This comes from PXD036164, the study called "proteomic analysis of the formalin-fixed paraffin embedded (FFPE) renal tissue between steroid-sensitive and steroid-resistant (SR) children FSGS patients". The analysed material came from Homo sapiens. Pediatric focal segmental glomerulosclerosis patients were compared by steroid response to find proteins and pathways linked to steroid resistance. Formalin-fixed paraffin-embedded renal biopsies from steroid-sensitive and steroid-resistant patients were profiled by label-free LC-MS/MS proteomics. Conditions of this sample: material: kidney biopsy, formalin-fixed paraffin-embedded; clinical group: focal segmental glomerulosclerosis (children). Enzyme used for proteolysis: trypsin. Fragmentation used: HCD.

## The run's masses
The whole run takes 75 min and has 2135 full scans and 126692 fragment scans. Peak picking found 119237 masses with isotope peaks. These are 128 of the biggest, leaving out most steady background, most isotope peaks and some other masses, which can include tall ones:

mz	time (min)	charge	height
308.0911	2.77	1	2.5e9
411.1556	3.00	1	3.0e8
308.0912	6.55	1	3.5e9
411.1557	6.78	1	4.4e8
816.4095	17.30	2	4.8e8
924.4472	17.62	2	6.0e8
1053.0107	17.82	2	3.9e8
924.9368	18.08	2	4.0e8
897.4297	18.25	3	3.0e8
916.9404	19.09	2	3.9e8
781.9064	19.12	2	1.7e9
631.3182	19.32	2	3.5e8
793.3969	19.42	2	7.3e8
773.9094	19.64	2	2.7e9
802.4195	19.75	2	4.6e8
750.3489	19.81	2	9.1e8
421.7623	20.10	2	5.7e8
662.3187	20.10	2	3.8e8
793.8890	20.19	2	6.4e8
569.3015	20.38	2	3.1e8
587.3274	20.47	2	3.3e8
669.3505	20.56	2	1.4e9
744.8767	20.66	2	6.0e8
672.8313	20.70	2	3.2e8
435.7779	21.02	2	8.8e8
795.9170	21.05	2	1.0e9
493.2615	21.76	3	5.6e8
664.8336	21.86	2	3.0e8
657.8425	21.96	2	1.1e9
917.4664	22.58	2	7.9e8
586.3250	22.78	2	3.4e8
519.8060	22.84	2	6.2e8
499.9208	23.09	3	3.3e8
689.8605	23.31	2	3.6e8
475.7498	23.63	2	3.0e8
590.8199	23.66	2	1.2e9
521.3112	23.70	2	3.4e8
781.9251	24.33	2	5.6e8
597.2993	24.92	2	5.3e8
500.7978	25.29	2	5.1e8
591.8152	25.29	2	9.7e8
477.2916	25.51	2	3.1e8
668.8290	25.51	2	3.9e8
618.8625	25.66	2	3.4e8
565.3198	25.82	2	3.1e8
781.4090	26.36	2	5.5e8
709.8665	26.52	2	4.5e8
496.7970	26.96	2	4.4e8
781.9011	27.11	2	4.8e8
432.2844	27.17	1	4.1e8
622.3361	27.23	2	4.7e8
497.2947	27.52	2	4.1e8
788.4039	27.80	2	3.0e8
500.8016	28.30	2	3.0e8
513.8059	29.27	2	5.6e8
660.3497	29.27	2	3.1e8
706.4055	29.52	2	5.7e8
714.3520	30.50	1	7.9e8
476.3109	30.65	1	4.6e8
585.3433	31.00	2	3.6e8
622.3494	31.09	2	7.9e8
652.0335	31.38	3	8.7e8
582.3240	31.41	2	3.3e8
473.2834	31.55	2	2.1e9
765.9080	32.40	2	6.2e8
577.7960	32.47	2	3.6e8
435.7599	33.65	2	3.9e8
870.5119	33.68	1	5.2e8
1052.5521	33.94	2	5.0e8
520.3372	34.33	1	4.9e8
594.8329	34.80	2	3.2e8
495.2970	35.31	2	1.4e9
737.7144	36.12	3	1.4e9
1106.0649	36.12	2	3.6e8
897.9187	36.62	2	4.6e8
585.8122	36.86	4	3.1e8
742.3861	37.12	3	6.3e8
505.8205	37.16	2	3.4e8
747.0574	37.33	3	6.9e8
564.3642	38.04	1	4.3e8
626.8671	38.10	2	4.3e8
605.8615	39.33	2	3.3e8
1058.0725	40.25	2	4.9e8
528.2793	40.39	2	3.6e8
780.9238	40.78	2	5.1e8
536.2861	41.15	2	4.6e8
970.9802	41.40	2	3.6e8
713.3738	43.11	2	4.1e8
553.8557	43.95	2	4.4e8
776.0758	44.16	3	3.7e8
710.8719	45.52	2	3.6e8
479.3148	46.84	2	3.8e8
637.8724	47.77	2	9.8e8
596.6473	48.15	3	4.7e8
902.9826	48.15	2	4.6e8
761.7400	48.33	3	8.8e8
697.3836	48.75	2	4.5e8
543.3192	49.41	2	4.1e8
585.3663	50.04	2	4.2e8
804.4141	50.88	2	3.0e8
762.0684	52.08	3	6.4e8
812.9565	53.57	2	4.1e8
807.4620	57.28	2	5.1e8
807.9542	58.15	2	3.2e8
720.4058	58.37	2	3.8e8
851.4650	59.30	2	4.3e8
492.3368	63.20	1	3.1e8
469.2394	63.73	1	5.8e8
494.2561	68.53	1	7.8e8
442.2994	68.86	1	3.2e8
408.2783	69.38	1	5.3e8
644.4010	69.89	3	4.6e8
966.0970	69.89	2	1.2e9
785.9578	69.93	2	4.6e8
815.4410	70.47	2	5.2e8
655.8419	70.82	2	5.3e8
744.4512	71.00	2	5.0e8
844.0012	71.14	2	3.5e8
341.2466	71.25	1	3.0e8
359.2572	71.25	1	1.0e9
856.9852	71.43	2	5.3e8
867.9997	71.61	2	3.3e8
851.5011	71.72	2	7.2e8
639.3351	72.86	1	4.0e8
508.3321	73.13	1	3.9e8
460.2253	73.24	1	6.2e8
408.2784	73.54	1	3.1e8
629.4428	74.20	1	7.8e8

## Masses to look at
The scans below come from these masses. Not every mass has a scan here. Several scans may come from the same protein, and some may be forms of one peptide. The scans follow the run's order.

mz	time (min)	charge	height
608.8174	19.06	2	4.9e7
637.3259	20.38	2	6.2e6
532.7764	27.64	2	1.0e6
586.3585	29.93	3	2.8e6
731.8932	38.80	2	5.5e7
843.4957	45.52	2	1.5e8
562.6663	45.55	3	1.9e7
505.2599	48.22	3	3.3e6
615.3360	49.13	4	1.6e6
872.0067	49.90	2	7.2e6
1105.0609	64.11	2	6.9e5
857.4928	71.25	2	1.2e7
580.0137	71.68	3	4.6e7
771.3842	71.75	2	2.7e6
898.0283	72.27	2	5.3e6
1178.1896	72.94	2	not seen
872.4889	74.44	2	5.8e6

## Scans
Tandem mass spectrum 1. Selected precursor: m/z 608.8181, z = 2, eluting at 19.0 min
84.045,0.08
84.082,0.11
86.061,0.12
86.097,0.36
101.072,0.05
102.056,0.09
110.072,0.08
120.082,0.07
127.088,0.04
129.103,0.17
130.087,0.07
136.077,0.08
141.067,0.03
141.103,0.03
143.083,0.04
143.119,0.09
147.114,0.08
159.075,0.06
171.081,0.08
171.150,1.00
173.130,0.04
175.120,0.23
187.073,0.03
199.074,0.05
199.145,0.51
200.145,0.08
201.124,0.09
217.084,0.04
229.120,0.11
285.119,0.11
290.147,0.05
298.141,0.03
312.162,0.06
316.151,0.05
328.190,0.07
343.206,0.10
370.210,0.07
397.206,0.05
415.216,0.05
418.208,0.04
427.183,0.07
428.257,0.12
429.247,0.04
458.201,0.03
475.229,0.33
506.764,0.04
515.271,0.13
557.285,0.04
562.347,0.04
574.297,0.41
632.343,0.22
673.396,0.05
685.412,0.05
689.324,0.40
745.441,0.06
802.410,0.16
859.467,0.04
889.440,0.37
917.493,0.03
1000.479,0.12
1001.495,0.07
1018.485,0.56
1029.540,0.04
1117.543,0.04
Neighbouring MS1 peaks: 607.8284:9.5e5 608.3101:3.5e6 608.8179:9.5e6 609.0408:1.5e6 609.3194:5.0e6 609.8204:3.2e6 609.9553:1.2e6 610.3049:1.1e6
Best match: VVESLDVGQDR
Reliability: very high, 99%
Fragment annotation: 84.045 is imm E-H2O | 86.097 is imm L/I | 101.072 is imm Q | 102.056 is imm E | 171.150 is a2 | 173.130 is internal SL-CO | 175.120 is y1 | 199.074 is internal ES-H2O | 199.145 is b2 | 201.124 is internal SL | 217.084 is internal ES | 229.120 is internal VE | 290.147 is y2 | 298.141 is internal VES-H2O | 316.151 is internal VES | 328.190 is b3 | 397.206 is b4-H2O | 418.208 is y3 | 458.201 is y4-NH3 | 475.229 is y4 | 574.297 is y5 | 689.324 is y6 | 802.410 is y7 | 889.440 is y8 | 1000.479 is y9-H2O | 1018.485 is y9

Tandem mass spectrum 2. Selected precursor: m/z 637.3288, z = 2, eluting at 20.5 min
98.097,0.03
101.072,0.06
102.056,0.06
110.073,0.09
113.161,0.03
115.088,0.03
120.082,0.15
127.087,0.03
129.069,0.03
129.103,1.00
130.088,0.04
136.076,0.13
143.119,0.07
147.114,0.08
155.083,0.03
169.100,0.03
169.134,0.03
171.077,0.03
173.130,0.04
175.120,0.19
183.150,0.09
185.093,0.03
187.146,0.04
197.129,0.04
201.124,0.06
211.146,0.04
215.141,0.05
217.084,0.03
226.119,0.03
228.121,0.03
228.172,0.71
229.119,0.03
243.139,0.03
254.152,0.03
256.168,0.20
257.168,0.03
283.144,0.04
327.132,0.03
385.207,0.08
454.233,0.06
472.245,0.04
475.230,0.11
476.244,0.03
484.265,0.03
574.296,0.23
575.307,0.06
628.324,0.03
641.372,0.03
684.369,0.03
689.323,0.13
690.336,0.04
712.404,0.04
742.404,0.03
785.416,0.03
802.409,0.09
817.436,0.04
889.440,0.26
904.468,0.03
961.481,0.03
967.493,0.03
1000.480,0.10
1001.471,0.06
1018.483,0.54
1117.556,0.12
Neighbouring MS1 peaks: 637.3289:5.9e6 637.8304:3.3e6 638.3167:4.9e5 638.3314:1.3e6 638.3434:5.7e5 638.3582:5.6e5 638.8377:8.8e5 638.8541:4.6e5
Relative to scan 1, the neutral mass is about 57.02 Da heavier. The peaks in common include that scan's y1, y4, y5, y6, y7, y8 and y9. Shifted by that mass: that scan's b2 to 256.168, b3 to 385.207.
Best match: [Carbamidomethyl]-VVESLDVGQDR
Reliability: moderate, 80%
Fragment annotation: 101.072 is imm Q | 102.056 is imm E | 129.103 is a1 | 173.130 is internal SL-CO | 175.120 is y1 | 201.124 is internal SL | 217.084 is internal ES | 228.172 is a2 | 229.119 is internal VE | 256.168 is b2 | 385.207 is b3 | 454.233 is b4-H2O | 472.245 is b4 | 475.230 is y4 | 574.296 is y5 | 628.324 is prec-H2O++ | 689.323 is y6 | 802.409 is y7 | 889.440 is y8 | 967.493 is b9-NH3 | 1000.480 is y9-H2O | 1001.471 is y9-NH3 | 1018.483 is y9 | 1117.556 is y10

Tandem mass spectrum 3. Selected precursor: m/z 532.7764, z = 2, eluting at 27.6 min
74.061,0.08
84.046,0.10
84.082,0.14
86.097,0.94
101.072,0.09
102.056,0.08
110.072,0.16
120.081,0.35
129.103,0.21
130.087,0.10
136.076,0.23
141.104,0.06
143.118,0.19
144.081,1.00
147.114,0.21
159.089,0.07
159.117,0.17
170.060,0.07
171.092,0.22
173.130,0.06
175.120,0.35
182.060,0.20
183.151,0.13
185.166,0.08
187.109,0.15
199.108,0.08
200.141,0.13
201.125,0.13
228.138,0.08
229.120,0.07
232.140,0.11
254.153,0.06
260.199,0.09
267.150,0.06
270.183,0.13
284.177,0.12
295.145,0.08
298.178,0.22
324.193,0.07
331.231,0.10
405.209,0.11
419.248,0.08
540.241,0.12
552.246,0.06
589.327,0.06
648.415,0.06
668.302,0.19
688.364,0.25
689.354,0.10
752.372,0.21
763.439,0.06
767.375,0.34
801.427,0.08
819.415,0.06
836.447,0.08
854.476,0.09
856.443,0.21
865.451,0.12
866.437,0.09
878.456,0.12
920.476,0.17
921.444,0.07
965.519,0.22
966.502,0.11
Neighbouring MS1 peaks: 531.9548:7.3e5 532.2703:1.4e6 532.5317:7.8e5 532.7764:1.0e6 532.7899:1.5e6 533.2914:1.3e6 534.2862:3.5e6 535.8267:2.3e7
Best match: [Formyl]-VAVVQYSDR
Reliability: high, 85%
Fragment annotation: 84.046 is imm Q-NH3 | 101.072 is imm Q | 136.076 is imm Y | 175.120 is y1 | 199.108 is b2 | 270.183 is a3 | 298.178 is b3 | 540.241 is y4 | 668.302 is y5 | 688.364 is b6 | 767.375 is y6 | 866.437 is y7

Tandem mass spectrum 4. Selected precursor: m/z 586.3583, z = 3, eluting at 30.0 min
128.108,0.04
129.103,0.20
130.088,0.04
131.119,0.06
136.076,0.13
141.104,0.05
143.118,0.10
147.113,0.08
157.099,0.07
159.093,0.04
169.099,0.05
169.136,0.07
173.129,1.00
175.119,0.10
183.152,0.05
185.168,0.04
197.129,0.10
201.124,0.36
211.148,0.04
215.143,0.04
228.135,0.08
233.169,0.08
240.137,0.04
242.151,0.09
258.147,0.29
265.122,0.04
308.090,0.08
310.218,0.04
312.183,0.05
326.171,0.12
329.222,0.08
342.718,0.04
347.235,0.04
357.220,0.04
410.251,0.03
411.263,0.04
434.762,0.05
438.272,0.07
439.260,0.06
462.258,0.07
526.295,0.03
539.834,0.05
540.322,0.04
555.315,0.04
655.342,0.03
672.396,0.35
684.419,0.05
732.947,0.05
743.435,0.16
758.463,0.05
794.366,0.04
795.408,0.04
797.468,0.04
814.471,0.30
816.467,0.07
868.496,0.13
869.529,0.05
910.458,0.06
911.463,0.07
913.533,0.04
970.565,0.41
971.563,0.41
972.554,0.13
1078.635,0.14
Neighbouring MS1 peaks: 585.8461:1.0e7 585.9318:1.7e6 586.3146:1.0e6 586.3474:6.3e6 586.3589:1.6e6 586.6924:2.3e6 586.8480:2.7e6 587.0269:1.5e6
Best match: LQPVLQPLPSPGVGGK[Methyl]R
Reliability: very low, 35%
Fragment annotation: 175.119 is y1 | 242.151 is b2 | 342.718 is y7++ | 357.220 is y3-NH3 | 434.762 is y9++ | 438.272 is b4 | 539.834 is y11++ | 684.419 is y7 | 758.463 is y15++ | 868.496 is y9 | 1078.635 is y11

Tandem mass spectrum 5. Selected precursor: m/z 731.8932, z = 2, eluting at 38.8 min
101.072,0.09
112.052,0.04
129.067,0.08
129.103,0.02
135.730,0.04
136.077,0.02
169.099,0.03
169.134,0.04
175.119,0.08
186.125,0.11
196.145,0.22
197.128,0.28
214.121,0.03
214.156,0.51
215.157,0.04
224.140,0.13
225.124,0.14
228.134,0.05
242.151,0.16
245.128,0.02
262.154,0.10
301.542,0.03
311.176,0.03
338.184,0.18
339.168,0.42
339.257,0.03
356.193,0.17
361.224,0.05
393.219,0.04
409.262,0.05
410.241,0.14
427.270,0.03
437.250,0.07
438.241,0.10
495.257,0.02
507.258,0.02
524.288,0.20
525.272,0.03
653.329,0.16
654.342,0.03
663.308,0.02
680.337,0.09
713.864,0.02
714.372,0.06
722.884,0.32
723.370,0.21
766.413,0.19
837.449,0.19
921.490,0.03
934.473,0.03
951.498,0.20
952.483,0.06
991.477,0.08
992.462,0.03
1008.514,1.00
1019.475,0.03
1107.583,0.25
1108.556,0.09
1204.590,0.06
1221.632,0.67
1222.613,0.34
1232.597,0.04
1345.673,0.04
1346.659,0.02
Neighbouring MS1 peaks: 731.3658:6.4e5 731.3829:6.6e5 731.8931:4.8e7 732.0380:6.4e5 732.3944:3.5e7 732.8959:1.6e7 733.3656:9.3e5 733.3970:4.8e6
Best match: QINVGNALEYVSR
Reliability: very high, 99%
Fragment annotation: 101.072 is a1 | 136.077 is imm Y | 175.119 is y1 | 186.125 is internal NV-CO | 214.121 is internal NV | 214.156 is a2 | 215.157 is a2 isotope | 224.140 is b2-H2O | 225.124 is b2-NH3 | 228.134 is internal IN | 242.151 is b2 | 245.128 is y2-NH3 | 262.154 is y2 | 338.184 is b3-H2O | 339.168 is b3-NH3 | 356.193 is b3 | 361.224 is y3 | 437.250 is b4-H2O | 438.241 is b4-NH3 | 495.257 is b5-NH3 | 507.258 is y4-NH3 | 524.288 is y4 | 653.329 is y5 | 680.337 is b7-NH3 | 722.884 is prec-H2O++ | 723.370 is prec-NH3++ | 766.413 is y6 | 837.449 is y7 | 921.490 is b9-H2O | 934.473 is y8-NH3 | 951.498 is y8 | 991.477 is y9-NH3 | 1008.514 is y9 | 1107.583 is y10 | 1204.590 is y11-NH3 | 1221.632 is y11

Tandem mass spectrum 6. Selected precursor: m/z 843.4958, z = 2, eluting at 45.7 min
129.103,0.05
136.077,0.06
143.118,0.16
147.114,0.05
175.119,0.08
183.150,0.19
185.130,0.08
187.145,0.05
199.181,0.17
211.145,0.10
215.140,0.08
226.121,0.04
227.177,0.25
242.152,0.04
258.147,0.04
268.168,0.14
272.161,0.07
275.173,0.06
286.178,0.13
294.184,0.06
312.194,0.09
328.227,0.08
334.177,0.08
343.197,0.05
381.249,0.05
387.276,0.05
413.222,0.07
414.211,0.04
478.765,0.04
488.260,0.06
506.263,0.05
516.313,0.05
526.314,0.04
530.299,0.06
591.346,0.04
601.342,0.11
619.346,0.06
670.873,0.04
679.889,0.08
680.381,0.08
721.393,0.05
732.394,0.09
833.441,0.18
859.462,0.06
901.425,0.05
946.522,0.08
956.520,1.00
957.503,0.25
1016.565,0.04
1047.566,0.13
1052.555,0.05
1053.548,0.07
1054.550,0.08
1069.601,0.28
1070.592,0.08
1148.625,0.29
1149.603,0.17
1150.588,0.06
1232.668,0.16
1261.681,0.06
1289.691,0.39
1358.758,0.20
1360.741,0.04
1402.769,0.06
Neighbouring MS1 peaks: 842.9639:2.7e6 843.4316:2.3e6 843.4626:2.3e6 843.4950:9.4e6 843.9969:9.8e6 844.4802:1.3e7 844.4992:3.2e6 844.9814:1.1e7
Best match: LLTPITTLTSEQIQK
Reliability: very high, 99%
Fragment annotation: 129.103 is y1-H2O | 147.114 is y1 | 199.181 is a2 | 227.177 is b2 | 258.147 is y2-NH3 | 275.173 is y2 | 294.184 is internal LTP-H2O | 312.194 is internal LTP | 328.227 is b3 | 516.313 is y4 | 670.873 is y12-H2O++ | 679.889 is y12++ | 721.393 is y13-H2O++ | 732.394 is y6 | 833.441 is y7 | 946.522 is y8 | 1047.566 is y9 | 1148.625 is y10 | 1358.758 is y12
Likely co-fragmented peptide: IATLGYLPTQQDVLR (2+, m/z 844.48): 175.119 is y1 | 185.130 is b2 | 286.178 is b3 | 387.276 is y3 | 619.346 is b6 | 956.520 is y8 | 1069.601 is y9 | 1232.668 is y10 | 1289.691 is y11 | 1402.769 is y12

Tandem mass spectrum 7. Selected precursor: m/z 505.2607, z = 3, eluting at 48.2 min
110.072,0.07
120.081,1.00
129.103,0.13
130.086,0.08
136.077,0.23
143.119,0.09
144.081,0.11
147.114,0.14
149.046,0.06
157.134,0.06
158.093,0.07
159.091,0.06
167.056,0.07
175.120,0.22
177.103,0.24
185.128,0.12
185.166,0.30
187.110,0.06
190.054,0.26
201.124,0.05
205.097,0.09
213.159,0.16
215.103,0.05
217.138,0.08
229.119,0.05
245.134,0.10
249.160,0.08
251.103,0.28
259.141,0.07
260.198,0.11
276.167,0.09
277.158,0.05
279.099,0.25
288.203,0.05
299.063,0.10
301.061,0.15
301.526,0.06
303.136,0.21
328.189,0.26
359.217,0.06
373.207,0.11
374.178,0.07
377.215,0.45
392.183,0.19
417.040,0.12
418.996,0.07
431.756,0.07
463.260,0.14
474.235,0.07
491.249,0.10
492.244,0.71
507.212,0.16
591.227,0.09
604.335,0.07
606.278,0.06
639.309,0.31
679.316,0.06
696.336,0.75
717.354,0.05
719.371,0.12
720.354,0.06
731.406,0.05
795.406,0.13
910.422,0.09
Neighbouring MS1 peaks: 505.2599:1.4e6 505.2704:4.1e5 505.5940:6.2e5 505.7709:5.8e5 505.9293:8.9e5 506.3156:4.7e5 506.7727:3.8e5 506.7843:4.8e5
Best match: LVDYLDVGFDTTR
Reliability: very high, 99%
Fragment annotation: 120.081 is imm F | 136.077 is imm Y | 158.093 is y1-NH3 | 175.120 is y1 | 177.103 is internal GF-CO | 185.166 is a2 | 187.110 is internal VD-CO | 201.124 is internal LD-CO | 205.097 is internal GF | 213.159 is b2 | 215.103 is internal VD | 229.119 is internal LD | 251.103 is internal DY-CO | 259.141 is y2-NH3 | 276.167 is y2 | 279.099 is internal DY | 328.189 is b3 | 377.215 is y3 | 392.183 is internal DYL | 474.235 is y4-H2O | 491.249 is b4 | 492.244 is y4 | 507.212 is internal DYLD | 604.335 is b5 | 639.309 is y5 | 679.316 is y6-NH3 | 696.336 is y6 | 719.371 is b6 | 795.406 is y7 | 910.422 is y8

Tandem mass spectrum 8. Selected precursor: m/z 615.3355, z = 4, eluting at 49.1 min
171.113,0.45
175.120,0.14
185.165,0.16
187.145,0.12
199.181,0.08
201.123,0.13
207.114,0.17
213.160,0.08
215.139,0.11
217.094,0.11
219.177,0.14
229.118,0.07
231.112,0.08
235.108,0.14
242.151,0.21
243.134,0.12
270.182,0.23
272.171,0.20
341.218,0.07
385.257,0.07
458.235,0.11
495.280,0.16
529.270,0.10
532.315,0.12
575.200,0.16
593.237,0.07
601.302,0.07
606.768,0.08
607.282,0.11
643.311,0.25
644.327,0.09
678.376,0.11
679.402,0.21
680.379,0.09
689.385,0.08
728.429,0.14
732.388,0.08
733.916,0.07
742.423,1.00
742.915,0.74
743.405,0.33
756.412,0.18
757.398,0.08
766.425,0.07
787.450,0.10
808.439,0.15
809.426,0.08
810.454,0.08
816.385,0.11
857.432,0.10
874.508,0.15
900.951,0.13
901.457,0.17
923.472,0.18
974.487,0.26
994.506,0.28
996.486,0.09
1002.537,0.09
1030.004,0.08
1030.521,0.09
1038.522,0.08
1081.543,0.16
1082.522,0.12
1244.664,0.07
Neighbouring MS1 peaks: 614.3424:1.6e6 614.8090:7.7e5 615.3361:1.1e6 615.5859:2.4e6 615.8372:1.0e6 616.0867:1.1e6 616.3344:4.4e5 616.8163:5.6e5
Best match: VAVIQFSDDPK[Methyl]VEFLLNAHSSK
Reliability: moderate, 80%
Fragment annotation: 171.113 is b2 | 270.182 is b3 | 341.218 is internal VIQ | 458.235 is y4 | 495.280 is y13+++ | 529.270 is y5 | 643.311 is y6 | 728.429 is internal PK[Methyl]VEFL | 733.916 is y13-NH3++ | 742.423 is y13++ | 756.412 is y7 | 857.432 is y15++ | 900.951 is y16++ | 901.457 is y16++ isotope | 974.487 is y17++ | 1030.004 is y18-NH3++ | 1038.522 is y18++ | 1244.664 is y11

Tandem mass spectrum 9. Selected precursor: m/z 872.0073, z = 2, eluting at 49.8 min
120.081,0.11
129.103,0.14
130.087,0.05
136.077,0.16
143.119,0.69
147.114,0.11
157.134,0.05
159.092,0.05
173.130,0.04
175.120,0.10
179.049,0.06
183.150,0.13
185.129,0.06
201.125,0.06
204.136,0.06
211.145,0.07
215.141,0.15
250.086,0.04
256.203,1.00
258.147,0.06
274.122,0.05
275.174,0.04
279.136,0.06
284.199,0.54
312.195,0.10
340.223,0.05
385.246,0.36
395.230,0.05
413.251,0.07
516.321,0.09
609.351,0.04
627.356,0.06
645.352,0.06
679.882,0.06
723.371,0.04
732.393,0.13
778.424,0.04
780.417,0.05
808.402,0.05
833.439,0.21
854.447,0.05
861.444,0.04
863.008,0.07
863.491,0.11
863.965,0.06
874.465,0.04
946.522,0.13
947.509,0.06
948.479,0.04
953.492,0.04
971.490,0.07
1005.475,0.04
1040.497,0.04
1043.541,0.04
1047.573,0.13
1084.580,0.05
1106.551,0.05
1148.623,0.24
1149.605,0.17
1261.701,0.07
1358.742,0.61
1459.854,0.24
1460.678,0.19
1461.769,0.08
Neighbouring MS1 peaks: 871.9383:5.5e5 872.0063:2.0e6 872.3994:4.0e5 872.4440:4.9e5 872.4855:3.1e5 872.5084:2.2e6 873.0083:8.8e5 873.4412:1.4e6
Compared with scan 6, the neutral mass is about 57.02 Da heavier. Shared peaks include scan 6's y4, y6, y7, y8, y9, y10, y12 and y12++. Shifted by that mass: that scan's b2 to 284.199, b3 to 385.246.
Best match: [Carbamidomethyl]-LLTPITTLTSEQIQK
Reliability: moderate, 70%
Fragment annotation: 129.103 is y1-H2O | 130.087 is y1-NH3 | 143.119 is a1 | 147.114 is y1 | 183.150 is internal PI-CO | 211.145 is internal PI | 215.141 is internal LT | 256.203 is a2 | 258.147 is y2-NH3 | 275.174 is y2 | 284.199 is b2 | 312.195 is internal LTP | 385.246 is b3 | 516.321 is y4 | 627.356 is y5-H2O | 645.352 is y5 | 679.882 is y12++ | 732.393 is y6 | 833.439 is y7 | 863.008 is prec-H2O++ | 863.491 is prec-NH3++ | 946.522 is y8 | 1047.573 is y9 | 1148.623 is y10 | 1261.701 is y11 | 1358.742 is y12

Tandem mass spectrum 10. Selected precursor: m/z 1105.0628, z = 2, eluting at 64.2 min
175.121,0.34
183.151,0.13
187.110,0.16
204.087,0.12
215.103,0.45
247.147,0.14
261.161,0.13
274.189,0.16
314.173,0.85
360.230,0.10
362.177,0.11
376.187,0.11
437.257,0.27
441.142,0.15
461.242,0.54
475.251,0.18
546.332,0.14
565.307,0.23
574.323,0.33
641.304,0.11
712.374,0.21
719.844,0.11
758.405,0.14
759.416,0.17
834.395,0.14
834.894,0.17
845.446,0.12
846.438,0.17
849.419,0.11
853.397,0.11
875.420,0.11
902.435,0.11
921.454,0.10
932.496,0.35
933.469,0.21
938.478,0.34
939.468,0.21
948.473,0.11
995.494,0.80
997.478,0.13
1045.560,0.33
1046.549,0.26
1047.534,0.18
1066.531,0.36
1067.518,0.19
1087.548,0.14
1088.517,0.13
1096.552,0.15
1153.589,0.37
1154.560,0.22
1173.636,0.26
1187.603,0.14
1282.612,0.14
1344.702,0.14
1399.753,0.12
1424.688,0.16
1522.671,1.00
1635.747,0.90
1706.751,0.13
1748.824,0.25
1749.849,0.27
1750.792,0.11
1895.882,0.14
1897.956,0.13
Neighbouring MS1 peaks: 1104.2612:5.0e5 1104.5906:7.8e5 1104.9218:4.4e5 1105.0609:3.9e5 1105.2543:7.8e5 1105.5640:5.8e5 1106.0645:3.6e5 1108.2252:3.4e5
Best match: DVVFLID[Dehydrated]GSQSAGPEFQYVR
Reliability: moderate, 75%
Next best: DVVFLIDGS[Dehydrated]QSAGPEFQYVR, very low, 5%; DVVFLIDGSQS[Dehydrated]AGPEFQYVR, very low, 5%
Same sequence; the site is what is uncertain.
Fragment annotation for the leading candidate: 175.121 is y1 | 187.110 is a2 | 215.103 is b2 | 261.161 is internal FL | 274.189 is y2 | 314.173 is b3 | 360.230 is internal VFL | 437.257 is y3 | 461.242 is b4 | 546.332 is a5 | 565.307 is y4 | 574.323 is b5 | 641.304 is y11++ | 712.374 is y5 | 921.454 is y7-NH3 | 938.478 is y7 | 939.468 is y17-H2O++ | 948.473 is y17++ | 995.494 is y8 | 1047.534 is y19++ | 1066.531 is y9 | 1096.552 is prec-NH3++ | 1522.671 is y14 | 1635.747 is y15

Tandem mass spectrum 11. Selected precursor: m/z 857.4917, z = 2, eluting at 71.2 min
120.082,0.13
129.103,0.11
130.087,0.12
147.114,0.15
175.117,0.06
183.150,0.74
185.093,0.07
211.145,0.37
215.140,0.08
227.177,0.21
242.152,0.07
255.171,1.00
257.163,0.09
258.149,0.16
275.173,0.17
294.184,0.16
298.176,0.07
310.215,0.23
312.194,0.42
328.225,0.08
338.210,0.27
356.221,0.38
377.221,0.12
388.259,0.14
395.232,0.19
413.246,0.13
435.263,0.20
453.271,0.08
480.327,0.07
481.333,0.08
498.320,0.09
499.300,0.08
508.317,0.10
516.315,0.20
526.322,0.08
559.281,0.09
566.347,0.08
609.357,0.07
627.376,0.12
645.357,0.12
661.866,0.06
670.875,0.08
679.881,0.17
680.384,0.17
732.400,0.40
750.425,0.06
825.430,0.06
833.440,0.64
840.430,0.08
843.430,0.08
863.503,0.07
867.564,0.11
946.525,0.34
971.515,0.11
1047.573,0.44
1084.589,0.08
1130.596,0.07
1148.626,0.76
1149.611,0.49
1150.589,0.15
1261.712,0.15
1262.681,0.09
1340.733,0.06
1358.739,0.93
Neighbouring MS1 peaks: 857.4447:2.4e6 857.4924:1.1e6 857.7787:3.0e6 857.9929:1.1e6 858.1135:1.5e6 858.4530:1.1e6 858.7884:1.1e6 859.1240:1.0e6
Against scan 6, the neutral mass is about 27.99 Da heavier. Shared peaks include scan 6's y4, y6, y7, y8, y9, y10, y12 and y12++. Shifted by that mass: that scan's b2 to 255.171, b3 to 356.221.
Best match: [Formyl]-LLTPITTLTSEQIQK
Reliability: high, 85%
Fragment annotation: 129.103 is y1-H2O | 130.087 is y1-NH3 | 147.114 is y1 | 183.150 is internal PI-CO | 211.145 is internal PI | 215.140 is internal LT | 227.177 is a2 | 242.152 is internal QI | 255.171 is b2 | 257.163 is y2-H2O | 258.149 is y2-NH3 | 275.173 is y2 | 294.184 is internal LTP-H2O | 312.194 is internal LTP | 328.225 is a3 | 338.210 is b3-H2O | 356.221 is b3 | 388.259 is y3 | 435.263 is b4-H2O | 453.271 is b4 | 516.315 is y4 | 566.347 is b5 | 627.376 is internal PITTLT | 645.357 is y5 | 670.875 is y12-H2O++ | 679.881 is y12++ | 680.384 is y12++ isotope | 732.400 is y6 | 833.440 is y7 | 946.525 is y8 | 1047.573 is y9 | 1130.596 is y10-H2O | 1148.626 is y10 | 1261.712 is y11 | 1340.733 is y12-H2O | 1358.739 is y12

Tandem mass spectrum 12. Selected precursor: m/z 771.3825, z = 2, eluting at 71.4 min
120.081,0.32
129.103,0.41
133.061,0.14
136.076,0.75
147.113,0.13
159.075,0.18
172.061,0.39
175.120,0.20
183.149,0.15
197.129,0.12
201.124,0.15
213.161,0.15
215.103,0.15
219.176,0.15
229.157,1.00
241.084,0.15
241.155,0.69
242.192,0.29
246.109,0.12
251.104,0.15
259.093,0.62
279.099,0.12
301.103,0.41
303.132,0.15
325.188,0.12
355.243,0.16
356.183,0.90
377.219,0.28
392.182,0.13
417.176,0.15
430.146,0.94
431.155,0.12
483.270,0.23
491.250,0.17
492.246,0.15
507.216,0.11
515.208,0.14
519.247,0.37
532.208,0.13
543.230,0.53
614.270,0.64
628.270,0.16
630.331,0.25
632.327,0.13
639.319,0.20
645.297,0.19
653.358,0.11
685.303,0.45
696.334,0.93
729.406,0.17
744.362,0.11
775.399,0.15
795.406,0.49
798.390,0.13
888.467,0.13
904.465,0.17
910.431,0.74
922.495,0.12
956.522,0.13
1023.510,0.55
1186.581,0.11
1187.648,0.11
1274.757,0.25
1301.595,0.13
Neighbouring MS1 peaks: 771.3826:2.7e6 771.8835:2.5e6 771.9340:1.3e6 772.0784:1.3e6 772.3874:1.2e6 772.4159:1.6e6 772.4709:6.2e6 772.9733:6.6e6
Against scan 7, this peptide measures about 27.99 Da heavier. The peaks in common include scan 7's y1, y3, y4, y5, y6, y7 and y8. Shifted by that mass: scan 7's b2 to 241.155, b3 to 356.183, b4 to 519.247, b5 to 632.327.
Best match: [Formyl]-LVDYLDVGFDTTR
Reliability: high, 85%
Fragment annotation: 120.081 is imm F | 136.076 is imm Y | 175.120 is y1 | 213.161 is a2 | 241.155 is b2 | 356.183 is b3 | 377.219 is y3 | 392.182 is internal DYL | 491.250 is a4 | 492.246 is y4 | 519.247 is b4 | 632.327 is b5 | 639.319 is y5 | 696.334 is y6 | 795.406 is y7 | 910.431 is y8 | 1023.510 is y9 | 1186.581 is y10 | 1301.595 is y11

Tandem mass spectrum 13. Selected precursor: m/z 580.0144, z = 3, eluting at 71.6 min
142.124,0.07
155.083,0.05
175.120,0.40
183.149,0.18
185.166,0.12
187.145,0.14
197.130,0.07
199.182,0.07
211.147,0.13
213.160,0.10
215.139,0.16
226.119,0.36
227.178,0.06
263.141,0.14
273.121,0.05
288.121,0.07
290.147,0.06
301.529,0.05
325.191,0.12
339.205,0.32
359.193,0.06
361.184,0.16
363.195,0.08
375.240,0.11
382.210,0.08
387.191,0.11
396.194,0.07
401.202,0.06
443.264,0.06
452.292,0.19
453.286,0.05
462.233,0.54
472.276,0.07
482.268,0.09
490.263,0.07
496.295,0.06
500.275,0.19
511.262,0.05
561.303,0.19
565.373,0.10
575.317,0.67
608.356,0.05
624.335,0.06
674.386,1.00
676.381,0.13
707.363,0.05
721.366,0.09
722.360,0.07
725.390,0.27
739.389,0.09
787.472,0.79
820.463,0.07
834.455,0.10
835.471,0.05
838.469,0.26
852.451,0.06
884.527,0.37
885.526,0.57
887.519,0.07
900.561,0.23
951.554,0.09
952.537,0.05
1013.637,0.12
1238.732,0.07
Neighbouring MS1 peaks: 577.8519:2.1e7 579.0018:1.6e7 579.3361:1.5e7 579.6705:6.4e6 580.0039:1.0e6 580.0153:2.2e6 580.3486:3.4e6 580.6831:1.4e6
Best match: ITEGVPQLLIVLTADR
Reliability: very high, 99%
Fragment annotation: 175.120 is y1 | 185.166 is internal IV-CO | 187.145 is a2 | 197.130 is b2-H2O | 199.182 is internal LL-CO | 213.160 is internal IV | 215.139 is b2 | 226.119 is internal PQ | 227.178 is internal LL | 273.121 is y2-NH3 | 288.121 is internal TEG | 290.147 is y2 | 325.191 is internal VPQ | 339.205 is internal PQL | 361.184 is y3 | 382.210 is internal GVPQ | 387.191 is internal TEGV | 401.202 is b4 | 452.292 is internal PQLL | 462.233 is y4 | 472.276 is a5 | 482.268 is b5-H2O | 500.275 is b5 | 565.373 is internal PQLLI | 575.317 is y5 | 674.386 is y6 | 725.390 is b7 | 787.472 is y7 | 820.463 is b8-H2O | 838.469 is b8 | 900.561 is y8 | 951.554 is b9 | 1013.637 is y9

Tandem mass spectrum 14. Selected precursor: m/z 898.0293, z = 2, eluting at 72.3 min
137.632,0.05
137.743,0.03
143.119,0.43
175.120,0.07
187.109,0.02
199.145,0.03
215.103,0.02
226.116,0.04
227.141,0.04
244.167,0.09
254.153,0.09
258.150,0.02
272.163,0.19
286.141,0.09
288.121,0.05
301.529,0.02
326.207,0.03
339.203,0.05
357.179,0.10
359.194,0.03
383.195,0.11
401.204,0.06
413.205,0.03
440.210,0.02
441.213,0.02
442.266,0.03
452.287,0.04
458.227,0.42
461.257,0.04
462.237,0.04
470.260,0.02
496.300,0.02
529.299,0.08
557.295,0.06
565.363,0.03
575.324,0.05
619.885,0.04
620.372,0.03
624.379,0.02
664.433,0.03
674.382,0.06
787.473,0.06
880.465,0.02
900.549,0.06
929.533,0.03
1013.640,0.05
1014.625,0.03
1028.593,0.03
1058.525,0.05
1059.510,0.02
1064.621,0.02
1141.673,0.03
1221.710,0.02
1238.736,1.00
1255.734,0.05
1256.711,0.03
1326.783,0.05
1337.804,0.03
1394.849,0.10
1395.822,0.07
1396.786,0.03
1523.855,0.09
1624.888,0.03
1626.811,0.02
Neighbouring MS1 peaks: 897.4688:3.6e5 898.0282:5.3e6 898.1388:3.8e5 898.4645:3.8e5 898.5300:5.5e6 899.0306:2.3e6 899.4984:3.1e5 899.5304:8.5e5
Relative to scan 13, the neutral mass is about 57.02 Da heavier. The peaks in common include that scan's y1, y4, y5, y6, y7, y8 and y9. Shifted by that mass: scan 13's b2 to 272.163, b4 to 458.227, b5 to 557.295.
Best match: [Carbamidomethyl]-ITEGVPQLLIVLTADR
Reliability: moderate, 75%
Fragment annotation: 143.119 is a1 | 175.120 is y1 | 244.167 is a2 | 254.153 is b2-H2O | 272.163 is b2 | 286.141 is internal EGV | 288.121 is internal TEG | 339.203 is internal PQL | 383.195 is b3-H2O | 401.204 is b3 | 440.210 is b4-H2O | 442.266 is y8-NH3++ | 452.287 is internal PQLL | 458.227 is b4 | 462.237 is y4 | 529.299 is a5 | 557.295 is b5 | 575.324 is y5 | 619.885 is y11++ | 674.382 is y6 | 787.473 is y7 | 900.549 is y8 | 1013.640 is y9 | 1141.673 is y10 | 1221.710 is y11-NH3 | 1238.736 is y11 | 1337.804 is y12 | 1394.849 is y13 | 1523.855 is y14

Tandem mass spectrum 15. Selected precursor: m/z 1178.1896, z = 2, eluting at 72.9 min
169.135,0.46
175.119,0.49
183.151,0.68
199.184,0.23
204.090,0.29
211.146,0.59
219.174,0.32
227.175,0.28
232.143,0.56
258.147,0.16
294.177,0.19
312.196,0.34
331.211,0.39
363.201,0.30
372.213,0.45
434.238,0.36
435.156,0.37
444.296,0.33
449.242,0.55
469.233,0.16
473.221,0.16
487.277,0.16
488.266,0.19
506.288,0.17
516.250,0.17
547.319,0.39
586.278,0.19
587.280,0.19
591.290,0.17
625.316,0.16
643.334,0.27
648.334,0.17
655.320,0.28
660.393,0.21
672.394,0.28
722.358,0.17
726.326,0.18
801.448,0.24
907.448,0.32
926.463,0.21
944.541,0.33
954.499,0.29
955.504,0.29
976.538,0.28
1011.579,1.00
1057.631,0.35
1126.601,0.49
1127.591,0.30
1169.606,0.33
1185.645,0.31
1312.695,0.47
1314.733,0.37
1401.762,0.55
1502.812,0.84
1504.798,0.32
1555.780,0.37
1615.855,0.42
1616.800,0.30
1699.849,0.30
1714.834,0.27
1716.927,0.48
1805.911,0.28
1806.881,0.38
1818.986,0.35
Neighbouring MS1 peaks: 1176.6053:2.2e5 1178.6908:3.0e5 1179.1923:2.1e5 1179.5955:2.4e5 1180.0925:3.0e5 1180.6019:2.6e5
Relative to scan 6, the neutral mass is about 669.39 Da heavier. Shared peaks include scan 6's b2. Moved by the same mass: that scan's y2 to 944.541 (y8 here), y6 to 1401.762 (y12 here), y7 to 1502.812 (y13 here), y9 to 1716.927 (y15 here).
Best match: LLTPITTLTSEQIQK[Formyl]LLASTR
Reliability: high, 90%
Fragment annotation: 175.119 is y1 | 227.175 is b2 | 363.201 is y3 | 434.238 is y4 | 547.319 is y5 | 660.393 is y6 | 944.541 is y8 | 1057.631 is y9 | 1314.733 is y11 | 1401.762 is y12 | 1502.812 is y13 | 1716.927 is y15

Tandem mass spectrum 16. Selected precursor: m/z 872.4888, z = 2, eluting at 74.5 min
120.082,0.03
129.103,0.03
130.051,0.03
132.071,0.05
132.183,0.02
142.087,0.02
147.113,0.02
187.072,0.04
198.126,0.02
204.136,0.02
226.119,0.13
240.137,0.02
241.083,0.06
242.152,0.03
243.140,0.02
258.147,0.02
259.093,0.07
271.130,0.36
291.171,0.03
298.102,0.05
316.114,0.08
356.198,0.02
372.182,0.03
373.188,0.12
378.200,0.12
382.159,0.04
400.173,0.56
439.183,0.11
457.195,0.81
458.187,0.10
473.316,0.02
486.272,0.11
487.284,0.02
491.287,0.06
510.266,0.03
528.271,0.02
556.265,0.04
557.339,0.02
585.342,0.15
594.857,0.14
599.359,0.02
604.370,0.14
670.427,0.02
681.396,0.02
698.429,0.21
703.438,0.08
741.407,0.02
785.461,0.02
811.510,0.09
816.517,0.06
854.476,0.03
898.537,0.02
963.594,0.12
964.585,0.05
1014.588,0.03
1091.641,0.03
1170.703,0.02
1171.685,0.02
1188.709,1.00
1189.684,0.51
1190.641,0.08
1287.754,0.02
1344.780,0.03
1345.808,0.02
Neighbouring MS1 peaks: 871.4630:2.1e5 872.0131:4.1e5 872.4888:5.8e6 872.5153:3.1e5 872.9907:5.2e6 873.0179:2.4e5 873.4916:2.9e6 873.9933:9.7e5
Best match: [Formyl]-IEEGVPQFLVLISSGK
Reliability: high, 90%
Fragment annotation: 120.082 is imm F | 129.103 is y1-H2O | 142.087 is b1 | 147.113 is y1 | 187.072 is internal EG | 198.126 is internal PQ-CO | 204.136 is y2 | 226.119 is internal PQ | 241.083 is internal EE-H2O | 259.093 is internal EE | 271.130 is b2 | 291.171 is y3 | 298.102 is internal EEG-H2O | 316.114 is internal EEG | 372.182 is a3 | 373.188 is internal PQF | 378.200 is y4 | 382.159 is b3-H2O | 400.173 is b3 | 439.183 is b4-H2O | 457.195 is b4 | 473.316 is internal FLVL | 486.272 is internal PQFL | 491.287 is y5 | 528.271 is a5 | 556.265 is b5 | 585.342 is internal PQFLV | 594.857 is y11++ | 604.370 is y6 | 698.429 is internal PQFLVL | 703.438 is y7 | 816.517 is y8 | 963.594 is y9 | 1091.641 is y10 | 1170.703 is y11-H2O | 1171.685 is y11-NH3 | 1188.709 is y11 | 1287.754 is y12 | 1344.780 is y13

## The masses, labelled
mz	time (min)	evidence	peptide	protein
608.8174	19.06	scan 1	VVESLDVGQDR	COL6A3
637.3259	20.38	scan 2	[Carbamidomethyl]-VVESLDVGQDR (uncertain)	COL6A3, if the peptide is right
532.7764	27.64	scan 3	[Formyl]-VAVVQYSDR	COL6A3
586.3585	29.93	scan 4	LQPVLQPLPSPGVGGK[Methyl]R (only a guess)	COL6A3, if the peptide is right
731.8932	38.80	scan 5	QINVGNALEYVSR	COL6A3
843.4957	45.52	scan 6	LLTPITTLTSEQIQK	COL6A3
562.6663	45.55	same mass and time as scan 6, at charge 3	LLTPITTLTSEQIQK	COL6A3
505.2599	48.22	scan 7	LVDYLDVGFDTTR	COL6A3
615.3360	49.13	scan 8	VAVIQFSDDPK[Methyl]VEFLLNAHSSK (uncertain)	COL6A3, if the peptide is right
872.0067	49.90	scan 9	[Carbamidomethyl]-LLTPITTLTSEQIQK (uncertain)	COL6A3, if the peptide is right
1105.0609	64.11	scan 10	DVVFLID[Dehydrated]GSQSAGPEFQYVR (site uncertain)	COL6A3
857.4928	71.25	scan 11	[Formyl]-LLTPITTLTSEQIQK	COL6A3
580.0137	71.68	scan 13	ITEGVPQLLIVLTADR	COL6A3
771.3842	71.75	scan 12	[Formyl]-LVDYLDVGFDTTR	COL6A3
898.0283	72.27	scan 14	[Carbamidomethyl]-ITEGVPQLLIVLTADR (uncertain)	COL6A3, if the peptide is right
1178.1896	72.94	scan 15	LLTPITTLTSEQIQK[Formyl]LLASTR	COL6A3
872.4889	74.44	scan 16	[Formyl]-IEEGVPQFLVLISSGK	COL6A3

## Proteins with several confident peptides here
- Scans 1, 3, 5, 6, 7, 10, 11, 12, 13, 15 and 16: 9 peptides of Collagen alpha-3(VI) chain (COL6A3, P12111). These scans cover residues 1054-1064, 1067-1075, 1128-1143, 1233-1252, 1258-1270, 1309-1321, 1332-1347 and 1404-1424 of its 3177 residues. Scans 2, 4, 8, 9 and 14 may belong here too.